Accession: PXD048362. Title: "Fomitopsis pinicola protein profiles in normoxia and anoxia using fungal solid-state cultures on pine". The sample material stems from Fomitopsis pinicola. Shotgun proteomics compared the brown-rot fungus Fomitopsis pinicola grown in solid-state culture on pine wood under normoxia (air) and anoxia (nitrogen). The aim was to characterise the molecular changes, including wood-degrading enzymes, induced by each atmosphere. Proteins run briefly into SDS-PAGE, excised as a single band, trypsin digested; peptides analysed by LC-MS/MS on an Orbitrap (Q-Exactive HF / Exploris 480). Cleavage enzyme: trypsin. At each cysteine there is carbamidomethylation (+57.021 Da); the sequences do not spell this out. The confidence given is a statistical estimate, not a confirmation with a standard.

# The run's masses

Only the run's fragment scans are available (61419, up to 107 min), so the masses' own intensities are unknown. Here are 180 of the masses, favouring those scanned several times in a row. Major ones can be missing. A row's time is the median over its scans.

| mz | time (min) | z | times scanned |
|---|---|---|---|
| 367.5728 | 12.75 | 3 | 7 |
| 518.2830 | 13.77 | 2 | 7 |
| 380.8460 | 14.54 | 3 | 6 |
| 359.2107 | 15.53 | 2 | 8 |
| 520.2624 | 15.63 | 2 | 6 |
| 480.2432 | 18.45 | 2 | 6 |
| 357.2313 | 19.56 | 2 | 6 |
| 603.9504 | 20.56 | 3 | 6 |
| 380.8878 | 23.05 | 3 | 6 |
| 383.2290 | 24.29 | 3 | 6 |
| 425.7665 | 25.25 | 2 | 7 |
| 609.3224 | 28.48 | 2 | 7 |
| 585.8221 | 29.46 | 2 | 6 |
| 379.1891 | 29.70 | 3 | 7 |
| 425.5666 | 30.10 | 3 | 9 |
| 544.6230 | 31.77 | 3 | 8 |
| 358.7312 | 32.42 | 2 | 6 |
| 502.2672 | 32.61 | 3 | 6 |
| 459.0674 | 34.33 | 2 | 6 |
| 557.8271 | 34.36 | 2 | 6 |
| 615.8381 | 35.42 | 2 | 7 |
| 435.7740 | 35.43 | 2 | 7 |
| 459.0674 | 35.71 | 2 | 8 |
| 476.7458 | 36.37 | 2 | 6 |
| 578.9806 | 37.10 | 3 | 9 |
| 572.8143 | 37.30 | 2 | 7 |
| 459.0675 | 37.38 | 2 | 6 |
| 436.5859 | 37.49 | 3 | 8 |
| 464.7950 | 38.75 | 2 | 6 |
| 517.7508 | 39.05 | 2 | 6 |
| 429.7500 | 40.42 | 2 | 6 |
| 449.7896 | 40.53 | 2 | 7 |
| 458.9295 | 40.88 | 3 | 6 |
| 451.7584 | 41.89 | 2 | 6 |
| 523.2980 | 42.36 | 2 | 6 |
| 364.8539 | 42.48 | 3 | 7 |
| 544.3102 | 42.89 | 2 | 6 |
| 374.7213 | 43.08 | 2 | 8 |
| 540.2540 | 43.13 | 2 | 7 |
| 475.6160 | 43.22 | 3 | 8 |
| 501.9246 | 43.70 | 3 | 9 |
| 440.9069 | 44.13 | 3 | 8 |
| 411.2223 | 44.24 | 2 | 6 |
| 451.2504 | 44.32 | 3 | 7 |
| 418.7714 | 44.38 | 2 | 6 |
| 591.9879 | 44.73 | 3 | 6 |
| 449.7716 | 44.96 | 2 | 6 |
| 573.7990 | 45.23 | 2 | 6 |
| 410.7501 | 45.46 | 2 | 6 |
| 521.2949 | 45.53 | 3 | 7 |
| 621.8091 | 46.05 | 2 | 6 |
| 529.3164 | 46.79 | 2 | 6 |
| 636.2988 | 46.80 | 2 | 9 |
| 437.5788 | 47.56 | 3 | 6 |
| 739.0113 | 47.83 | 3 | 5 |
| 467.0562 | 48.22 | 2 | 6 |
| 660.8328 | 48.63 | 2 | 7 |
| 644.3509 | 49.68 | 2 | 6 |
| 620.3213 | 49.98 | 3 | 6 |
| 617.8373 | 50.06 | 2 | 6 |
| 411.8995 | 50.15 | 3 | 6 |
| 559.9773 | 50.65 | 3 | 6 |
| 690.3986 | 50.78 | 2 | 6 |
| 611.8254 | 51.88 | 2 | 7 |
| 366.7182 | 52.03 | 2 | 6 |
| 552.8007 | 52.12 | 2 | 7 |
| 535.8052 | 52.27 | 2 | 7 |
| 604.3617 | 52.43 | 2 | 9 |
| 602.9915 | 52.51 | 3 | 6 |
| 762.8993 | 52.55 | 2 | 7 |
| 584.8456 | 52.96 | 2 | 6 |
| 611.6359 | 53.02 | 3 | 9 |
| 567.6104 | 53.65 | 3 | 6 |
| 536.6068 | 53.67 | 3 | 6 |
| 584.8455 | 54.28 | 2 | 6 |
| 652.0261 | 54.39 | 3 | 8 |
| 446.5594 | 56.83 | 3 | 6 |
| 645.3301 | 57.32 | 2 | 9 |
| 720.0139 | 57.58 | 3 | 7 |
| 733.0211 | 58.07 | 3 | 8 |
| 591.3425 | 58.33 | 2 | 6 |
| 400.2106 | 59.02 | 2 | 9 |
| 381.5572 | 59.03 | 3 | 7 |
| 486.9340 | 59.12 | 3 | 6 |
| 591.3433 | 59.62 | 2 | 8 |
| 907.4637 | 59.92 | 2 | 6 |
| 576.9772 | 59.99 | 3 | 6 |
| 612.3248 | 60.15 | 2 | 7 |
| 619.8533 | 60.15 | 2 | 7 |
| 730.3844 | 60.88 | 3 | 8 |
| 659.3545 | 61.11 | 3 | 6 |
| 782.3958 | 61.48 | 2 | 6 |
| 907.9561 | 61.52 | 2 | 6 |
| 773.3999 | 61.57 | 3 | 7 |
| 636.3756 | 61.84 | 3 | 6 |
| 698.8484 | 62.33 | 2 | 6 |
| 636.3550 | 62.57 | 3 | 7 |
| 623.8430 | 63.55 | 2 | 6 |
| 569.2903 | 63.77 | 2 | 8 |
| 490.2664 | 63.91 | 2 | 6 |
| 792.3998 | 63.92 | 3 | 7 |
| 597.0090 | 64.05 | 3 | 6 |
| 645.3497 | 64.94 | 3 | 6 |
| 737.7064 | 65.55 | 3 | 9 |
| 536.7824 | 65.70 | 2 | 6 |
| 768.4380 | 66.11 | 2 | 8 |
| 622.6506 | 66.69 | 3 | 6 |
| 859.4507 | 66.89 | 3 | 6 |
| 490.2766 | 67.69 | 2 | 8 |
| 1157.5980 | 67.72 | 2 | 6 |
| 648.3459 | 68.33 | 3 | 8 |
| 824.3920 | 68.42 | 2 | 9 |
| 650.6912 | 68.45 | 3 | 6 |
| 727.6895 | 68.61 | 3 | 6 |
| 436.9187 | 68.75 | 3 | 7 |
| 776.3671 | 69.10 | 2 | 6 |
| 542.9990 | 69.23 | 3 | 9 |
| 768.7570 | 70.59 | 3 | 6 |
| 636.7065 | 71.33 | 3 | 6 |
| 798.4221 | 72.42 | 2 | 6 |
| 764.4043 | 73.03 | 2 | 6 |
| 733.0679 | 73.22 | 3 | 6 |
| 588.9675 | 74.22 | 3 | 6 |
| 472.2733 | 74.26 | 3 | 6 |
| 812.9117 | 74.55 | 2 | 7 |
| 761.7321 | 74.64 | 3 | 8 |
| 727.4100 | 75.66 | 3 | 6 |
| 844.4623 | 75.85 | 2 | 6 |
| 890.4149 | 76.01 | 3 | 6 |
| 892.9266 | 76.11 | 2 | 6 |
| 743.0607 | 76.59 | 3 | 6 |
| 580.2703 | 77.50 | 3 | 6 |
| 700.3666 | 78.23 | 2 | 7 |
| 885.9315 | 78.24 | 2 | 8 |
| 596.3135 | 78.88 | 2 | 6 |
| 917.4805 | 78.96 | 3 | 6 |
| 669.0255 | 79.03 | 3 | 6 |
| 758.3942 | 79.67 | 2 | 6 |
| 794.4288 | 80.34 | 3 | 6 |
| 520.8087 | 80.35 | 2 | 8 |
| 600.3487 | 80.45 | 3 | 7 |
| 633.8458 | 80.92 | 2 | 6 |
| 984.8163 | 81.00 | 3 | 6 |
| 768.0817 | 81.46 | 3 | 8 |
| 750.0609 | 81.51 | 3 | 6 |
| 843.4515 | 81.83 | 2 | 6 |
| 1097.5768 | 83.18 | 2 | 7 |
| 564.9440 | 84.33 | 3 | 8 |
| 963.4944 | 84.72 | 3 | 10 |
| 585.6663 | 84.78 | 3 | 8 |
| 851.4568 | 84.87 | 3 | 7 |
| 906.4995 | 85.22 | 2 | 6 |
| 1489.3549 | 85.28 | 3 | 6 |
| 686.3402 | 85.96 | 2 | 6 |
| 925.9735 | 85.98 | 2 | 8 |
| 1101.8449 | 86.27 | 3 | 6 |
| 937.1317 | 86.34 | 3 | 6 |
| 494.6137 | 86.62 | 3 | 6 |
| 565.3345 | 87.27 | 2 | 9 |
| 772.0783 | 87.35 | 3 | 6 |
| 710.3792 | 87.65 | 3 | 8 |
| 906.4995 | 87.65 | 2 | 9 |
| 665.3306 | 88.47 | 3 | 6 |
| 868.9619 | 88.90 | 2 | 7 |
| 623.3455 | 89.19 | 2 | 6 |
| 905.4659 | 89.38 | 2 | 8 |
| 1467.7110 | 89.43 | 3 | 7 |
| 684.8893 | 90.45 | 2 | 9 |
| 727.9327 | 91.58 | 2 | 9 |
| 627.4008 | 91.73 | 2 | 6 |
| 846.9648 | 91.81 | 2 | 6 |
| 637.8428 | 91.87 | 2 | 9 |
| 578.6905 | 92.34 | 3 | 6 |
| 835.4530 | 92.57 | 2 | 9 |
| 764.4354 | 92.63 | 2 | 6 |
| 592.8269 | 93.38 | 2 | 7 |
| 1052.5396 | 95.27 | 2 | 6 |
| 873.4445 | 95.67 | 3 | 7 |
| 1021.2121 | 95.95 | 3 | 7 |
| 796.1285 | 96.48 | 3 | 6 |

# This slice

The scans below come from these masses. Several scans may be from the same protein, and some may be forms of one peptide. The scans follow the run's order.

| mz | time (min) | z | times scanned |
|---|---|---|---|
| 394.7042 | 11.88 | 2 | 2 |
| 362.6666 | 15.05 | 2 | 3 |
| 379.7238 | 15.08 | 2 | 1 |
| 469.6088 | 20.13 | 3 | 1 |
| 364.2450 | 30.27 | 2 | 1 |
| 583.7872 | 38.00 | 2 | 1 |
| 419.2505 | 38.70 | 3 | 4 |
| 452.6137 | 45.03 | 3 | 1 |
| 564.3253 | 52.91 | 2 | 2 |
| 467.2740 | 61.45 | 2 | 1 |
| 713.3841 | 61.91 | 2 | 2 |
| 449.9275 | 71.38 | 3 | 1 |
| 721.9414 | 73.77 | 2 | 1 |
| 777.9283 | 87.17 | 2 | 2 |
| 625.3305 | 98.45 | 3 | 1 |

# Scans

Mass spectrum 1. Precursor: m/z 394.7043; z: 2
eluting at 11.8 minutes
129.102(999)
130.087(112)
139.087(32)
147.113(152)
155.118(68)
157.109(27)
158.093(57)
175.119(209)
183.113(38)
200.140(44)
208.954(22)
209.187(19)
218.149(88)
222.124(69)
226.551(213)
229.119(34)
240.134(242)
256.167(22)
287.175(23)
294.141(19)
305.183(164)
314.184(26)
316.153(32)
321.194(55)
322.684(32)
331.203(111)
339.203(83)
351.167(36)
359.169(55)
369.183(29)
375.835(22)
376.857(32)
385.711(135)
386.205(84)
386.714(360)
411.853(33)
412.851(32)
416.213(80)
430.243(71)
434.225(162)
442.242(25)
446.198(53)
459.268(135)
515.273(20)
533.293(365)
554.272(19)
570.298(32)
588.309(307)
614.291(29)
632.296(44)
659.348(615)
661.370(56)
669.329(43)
Match: RSDSPAR [probable, 85%] or something unlisted [unlikely, 15%]
Protein: Aldehyde dehydrogenase domain-containing protein (FOMPIDRAFT_56577, S8FCR0, Fomitopsis schrenkii)
Assigned peaks: [(175.119, "y1"), (430.243, "y4"), (632.296, "y6"), (359.169, "b3"), (446.198, "b4"), (614.291, "b6"), (157.109, "y1-H2O"), (158.093, "y1-NH3")]

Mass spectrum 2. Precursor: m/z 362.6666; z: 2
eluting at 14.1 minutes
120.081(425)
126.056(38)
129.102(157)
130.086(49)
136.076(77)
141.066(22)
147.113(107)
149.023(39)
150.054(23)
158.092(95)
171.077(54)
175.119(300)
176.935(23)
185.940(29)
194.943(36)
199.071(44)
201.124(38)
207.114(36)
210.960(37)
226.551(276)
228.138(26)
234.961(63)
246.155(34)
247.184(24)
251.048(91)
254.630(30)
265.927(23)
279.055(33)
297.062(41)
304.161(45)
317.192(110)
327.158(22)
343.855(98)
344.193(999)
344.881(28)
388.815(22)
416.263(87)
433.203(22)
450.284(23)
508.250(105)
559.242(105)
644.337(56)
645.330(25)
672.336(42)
Match: unidentified

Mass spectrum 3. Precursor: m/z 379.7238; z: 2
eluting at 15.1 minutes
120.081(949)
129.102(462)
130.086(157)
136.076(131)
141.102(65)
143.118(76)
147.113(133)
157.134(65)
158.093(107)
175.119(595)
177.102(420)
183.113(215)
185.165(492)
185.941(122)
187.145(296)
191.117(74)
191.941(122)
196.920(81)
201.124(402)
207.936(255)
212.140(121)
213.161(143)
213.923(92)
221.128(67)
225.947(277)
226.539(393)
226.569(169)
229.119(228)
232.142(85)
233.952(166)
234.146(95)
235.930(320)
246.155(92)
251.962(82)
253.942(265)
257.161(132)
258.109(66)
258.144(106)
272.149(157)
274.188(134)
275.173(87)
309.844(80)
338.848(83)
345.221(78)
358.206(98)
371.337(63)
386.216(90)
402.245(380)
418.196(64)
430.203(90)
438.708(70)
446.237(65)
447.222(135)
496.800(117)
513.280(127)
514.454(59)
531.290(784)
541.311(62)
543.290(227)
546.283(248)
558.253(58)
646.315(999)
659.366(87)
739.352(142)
Match: VLVGDQK [probable, 90%]
Protein: Aldehyde dehydrogenase domain-containing protein (FOMPIDRAFT_56577, S8FCR0, Fomitopsis schrenkii)
Assigned peaks: [(147.113, "y1"), (275.173, "y2"), (447.222, "y4"), (546.283, "y5"), (659.366, "y6"), (213.161, "b2"), (129.102, "y1-H2O"), (130.086, "y1-NH3"), (257.161, "y2-H2O"), (258.144, "y2-NH3"), (185.165, "a2")]

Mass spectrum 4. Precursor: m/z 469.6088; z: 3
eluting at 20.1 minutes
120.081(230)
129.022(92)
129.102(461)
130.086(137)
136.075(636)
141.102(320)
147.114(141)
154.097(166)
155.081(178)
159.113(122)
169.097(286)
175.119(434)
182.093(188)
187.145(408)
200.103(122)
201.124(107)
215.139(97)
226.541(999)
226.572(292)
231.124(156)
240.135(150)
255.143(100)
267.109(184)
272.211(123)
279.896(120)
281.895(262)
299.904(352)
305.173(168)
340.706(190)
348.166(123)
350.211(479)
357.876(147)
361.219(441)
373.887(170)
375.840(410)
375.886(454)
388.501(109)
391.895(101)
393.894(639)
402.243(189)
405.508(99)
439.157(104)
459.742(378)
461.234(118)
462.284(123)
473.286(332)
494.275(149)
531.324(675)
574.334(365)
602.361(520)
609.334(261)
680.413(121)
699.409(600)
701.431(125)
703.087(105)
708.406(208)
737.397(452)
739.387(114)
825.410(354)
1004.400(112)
Match: TLKHEVPAAVSVR [confident, 99%]
Protein: Uncharacterized protein (FOMPIDRAFT_12284, S8FW67, Fomitopsis schrenkii)
Assigned peaks: [(175.119, "y1"), (361.219, "y3"), (531.324, "y5"), (602.361, "y6"), (699.409, "y7"), (350.211, "y7^2+"), (215.139, "b2"), (609.334, "b5"), (305.173, "b5^2+"), (708.406, "b6"), (462.284, "b4-H2O"), (187.145, "a2"), (680.413, "a6"), (240.135, "int. PAA"), (494.275, "int. KHEV")]
Likely interfering peptide: QAYTALNR/2 at m/z 468.75, with b2 200.103, y3 402.243, y4 473.286, y5 574.334, y6 737.397

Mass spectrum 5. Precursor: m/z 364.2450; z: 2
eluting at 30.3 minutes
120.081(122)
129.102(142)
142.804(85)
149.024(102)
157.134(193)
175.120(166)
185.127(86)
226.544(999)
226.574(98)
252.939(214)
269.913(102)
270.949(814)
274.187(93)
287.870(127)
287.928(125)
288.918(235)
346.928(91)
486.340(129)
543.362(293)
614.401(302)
Match: IAGVLVR [probable, 90%]
Protein: cystathionine gamma-synthase (DAEQUDRAFT_474175, A0A165MX38, Daedalea quercina)
Assigned peaks: [(175.120, "y1"), (274.187, "y2"), (486.340, "y4"), (543.362, "y5"), (614.401, "y6"), (185.127, "b2"), (157.134, "a2")]

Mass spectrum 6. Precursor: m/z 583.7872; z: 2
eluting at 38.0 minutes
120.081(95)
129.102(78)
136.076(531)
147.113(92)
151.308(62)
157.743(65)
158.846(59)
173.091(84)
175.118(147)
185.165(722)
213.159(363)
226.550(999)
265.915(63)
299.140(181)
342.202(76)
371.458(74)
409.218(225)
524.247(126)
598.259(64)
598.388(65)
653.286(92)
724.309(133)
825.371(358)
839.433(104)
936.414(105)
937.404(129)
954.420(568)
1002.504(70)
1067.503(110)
Match: VLETAEDFSR [confident, 99%]
Protein: OPT superfamily oligopeptide transporter (DAEQUDRAFT_761602, A0A165TZ62, Daedalea quercina)
Assigned peaks: [(175.118, "y1"), (409.218, "y3"), (524.247, "y4"), (653.286, "y5"), (825.371, "y7"), (954.420, "y8"), (1067.503, "y9"), (213.159, "b2"), (342.202, "b3"), (936.414, "y8-H2O"), (185.165, "a2"), (173.091, "int. TA"), (120.081, "immonium F")]

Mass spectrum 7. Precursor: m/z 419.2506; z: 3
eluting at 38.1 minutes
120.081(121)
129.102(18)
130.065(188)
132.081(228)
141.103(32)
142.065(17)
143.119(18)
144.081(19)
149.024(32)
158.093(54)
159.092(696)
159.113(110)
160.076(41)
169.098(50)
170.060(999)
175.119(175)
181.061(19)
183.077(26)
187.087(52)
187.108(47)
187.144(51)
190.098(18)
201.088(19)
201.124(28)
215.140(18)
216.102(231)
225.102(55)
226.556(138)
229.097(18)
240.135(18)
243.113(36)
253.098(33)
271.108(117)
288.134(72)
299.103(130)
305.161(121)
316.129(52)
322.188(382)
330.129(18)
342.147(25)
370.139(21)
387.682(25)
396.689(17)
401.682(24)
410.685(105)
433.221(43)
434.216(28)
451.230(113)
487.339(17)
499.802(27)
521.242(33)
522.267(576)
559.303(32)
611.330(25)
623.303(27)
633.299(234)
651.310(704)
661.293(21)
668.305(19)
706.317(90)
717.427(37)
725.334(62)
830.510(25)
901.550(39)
Match: SVAPALTEALRK [probable, 90%]
Protein: Aldehyde dehydrogenase domain-containing protein (FOMPIDRAFT_56577, S8FCR0, Fomitopsis schrenkii)
Assigned peaks: [(487.339, "y4"), (717.427, "y6"), (830.510, "y7"), (901.550, "y8"), (499.802, "y9^2+"), (187.108, "b2"), (129.102, "y1-H2O"), (169.098, "b2-H2O"), (240.135, "b3-H2O"), (159.113, "a2")]

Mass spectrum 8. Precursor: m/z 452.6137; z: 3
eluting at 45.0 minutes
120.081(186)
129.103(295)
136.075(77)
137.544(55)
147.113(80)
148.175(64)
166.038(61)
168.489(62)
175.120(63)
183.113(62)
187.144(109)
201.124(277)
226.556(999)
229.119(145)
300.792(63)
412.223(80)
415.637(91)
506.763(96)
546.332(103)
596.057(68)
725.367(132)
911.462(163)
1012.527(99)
Match: no reliable match

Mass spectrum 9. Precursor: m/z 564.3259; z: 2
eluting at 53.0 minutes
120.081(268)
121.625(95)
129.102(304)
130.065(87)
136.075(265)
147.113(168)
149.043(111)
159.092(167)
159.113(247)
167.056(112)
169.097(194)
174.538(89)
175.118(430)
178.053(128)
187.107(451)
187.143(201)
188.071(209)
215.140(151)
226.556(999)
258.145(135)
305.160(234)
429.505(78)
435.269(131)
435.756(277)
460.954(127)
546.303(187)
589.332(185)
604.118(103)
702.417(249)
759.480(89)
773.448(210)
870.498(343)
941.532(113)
Relative to scan 7, this peptide measures about 128.09 Da lighter. Recurring here: scan 7's b2. Shifted by that mass, divided by the ion's charge: that scan's y6 to 589.332 (y5 here), y7 to 702.417 (y6 here), y8 to 773.448 (y7 here), y9^2+ to 435.756 (y8^2+ here).
Match: SVAPALTEALR [confident, 99%]
Protein: Aldehyde dehydrogenase domain-containing protein (FOMPIDRAFT_56577, S8FCR0, Fomitopsis schrenkii)
Assigned peaks: [(175.118, "y1"), (589.332, "y5"), (702.417, "y6"), (773.448, "y7"), (870.498, "y8"), (435.756, "y8^2+"), (941.532, "y9"), (187.107, "b2"), (258.145, "b3"), (169.097, "b2-H2O"), (159.113, "a2")]

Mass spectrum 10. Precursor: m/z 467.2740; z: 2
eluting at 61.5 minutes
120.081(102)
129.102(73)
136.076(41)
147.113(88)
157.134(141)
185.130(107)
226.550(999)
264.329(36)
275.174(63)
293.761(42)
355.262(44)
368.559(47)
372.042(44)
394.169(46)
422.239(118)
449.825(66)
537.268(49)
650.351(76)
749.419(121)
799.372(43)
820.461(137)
Match: IAVLDFGAK [confident, 99%]
Protein: Carbamoyl phosphate synthase arginine-specific small chain (DAEQUDRAFT_813043, A0A165NNB7, Daedalea quercina)
Assigned peaks: [(147.113, "y1"), (275.174, "y3"), (422.239, "y4"), (537.268, "y5"), (650.351, "y6"), (749.419, "y7"), (820.461, "y8"), (185.130, "b2"), (129.102, "y1-H2O"), (157.134, "a2"), (120.081, "immonium F")]

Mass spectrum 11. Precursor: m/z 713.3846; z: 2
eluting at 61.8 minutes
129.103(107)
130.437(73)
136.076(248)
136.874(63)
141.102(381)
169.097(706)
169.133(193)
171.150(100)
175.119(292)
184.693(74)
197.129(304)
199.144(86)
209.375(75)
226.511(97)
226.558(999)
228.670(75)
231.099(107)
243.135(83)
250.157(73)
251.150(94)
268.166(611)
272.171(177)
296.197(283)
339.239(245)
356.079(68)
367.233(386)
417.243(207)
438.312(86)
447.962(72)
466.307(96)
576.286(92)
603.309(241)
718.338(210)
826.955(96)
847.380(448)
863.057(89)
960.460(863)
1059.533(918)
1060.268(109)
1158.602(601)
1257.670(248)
Match: APVVVLEDADIER [confident, 99%]
Protein: Aldehyde dehydrogenase domain-containing protein (FOMPIDRAFT_56577, S8FCR0, Fomitopsis schrenkii)
Assigned peaks: [(175.119, "y1"), (417.243, "y3"), (603.309, "y5"), (718.338, "y6"), (847.380, "y7"), (960.460, "y8"), (1059.533, "y9"), (1158.602, "y10"), (1257.670, "y11"), (169.097, "b2"), (268.166, "b3"), (367.233, "b4"), (466.307, "b5"), (250.157, "b3-H2O"), (141.102, "a2"), (339.239, "a4"), (169.133, "int. PV-CO"), (171.150, "int. VV-CO"), (197.129, "int. PV"), (199.144, "int. VV"), (243.135, "int. LE"), (296.197, "int. PVV")]

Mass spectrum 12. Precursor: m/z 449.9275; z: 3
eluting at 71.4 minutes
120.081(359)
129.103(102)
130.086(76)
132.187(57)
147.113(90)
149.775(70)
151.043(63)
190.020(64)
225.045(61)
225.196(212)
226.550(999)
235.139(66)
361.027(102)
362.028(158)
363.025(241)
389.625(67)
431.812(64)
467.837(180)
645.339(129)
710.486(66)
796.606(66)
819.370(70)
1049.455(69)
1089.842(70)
Match: no confident match

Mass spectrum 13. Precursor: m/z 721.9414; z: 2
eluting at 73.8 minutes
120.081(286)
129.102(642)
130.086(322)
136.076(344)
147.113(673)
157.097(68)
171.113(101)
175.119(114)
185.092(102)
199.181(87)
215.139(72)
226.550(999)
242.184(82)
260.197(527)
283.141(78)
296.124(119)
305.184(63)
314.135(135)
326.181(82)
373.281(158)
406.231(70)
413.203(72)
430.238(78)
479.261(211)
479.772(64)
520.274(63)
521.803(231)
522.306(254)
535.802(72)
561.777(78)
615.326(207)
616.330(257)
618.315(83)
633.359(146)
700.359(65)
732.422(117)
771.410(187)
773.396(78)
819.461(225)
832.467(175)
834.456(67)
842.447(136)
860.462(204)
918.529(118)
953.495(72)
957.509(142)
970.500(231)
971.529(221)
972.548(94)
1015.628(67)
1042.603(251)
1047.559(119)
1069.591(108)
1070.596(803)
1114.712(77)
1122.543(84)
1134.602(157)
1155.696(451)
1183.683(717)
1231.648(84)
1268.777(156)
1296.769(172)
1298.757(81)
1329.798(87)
Match: no reliable match

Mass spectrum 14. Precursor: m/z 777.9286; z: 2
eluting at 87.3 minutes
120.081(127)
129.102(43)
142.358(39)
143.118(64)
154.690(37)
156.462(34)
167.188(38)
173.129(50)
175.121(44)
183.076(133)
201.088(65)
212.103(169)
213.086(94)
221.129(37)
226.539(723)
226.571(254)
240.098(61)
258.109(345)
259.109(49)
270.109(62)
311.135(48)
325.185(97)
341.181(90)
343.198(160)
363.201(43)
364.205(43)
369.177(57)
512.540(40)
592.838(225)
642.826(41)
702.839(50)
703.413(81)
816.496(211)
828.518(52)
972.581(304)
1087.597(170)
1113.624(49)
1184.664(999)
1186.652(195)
Match: unassigned

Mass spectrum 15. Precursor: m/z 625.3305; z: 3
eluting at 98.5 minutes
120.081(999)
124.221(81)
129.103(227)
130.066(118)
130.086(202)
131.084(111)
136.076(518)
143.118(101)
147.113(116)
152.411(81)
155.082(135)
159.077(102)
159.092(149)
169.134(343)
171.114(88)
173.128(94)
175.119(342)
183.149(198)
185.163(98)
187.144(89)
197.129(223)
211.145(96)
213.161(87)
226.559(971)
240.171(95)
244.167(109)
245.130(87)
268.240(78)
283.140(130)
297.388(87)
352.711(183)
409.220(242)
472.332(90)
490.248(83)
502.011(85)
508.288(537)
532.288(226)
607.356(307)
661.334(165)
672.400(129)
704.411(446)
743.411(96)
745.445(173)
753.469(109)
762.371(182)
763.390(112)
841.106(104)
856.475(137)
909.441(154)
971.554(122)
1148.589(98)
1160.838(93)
Match: AGGPGQILSALFTEASAQR [probable, 90%]
Protein: Aldehyde dehydrogenase domain-containing protein (FOMPIDRAFT_56577, S8FCR0, Fomitopsis schrenkii)
Assigned peaks: [(175.119, "y1"), (532.288, "y5"), (661.334, "y6"), (762.371, "y7"), (909.441, "y8"), (283.140, "b4"), (120.081, "immonium F")]

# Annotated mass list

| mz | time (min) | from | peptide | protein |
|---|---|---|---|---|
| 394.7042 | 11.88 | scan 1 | RSDSPAR | Aldehyde dehydrogenase domain-containing protein (S8FCR0) |
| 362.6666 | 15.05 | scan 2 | unknown | - |
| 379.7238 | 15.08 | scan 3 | VLVGDQK | Aldehyde dehydrogenase domain-containing protein (S8FCR0) |
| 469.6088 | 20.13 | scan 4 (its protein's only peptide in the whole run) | TLKHEVPAAVSVR | Uncharacterized protein (S8FW67) (rests on one peptide) |
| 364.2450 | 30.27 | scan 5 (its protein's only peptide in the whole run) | IAGVLVR | cystathionine gamma-synthase (A0A165MX38) (rests on one peptide) |
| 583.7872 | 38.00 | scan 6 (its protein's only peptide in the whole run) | VLETAEDFSR | OPT superfamily oligopeptide transporter (A0A165TZ62) (rests on one peptide) |
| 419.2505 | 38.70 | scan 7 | SVAPALTEALRK | Aldehyde dehydrogenase domain-containing protein (S8FCR0) |
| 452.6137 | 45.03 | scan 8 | unknown | - |
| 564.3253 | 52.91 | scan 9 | SVAPALTEALR | Aldehyde dehydrogenase domain-containing protein (S8FCR0) |
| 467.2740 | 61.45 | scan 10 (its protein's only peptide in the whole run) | IAVLDFGAK | Carbamoyl phosphate synthase arginine-specific small chain (A0A165NNB7) (rests on one peptide) |
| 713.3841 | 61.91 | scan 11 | APVVVLEDADIER | Aldehyde dehydrogenase domain-containing protein (S8FCR0) |
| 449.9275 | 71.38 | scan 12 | unknown | - |
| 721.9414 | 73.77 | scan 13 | unknown | - |
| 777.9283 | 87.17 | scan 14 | unknown | - |
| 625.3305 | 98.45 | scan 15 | AGGPGQILSALFTEASAQR | Aldehyde dehydrogenase domain-containing protein (S8FCR0) |

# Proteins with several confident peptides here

- Scans 1, 3, 7, 9, 11 and 15: 6 peptides of Aldehyde dehydrogenase domain-containing protein (FOMPIDRAFT_56577, S8FCR0, Fomitopsis schrenkii). These scans cover residues 210-216, 260-272, 300-311, 318-336 and 351-357 of its 492 residues.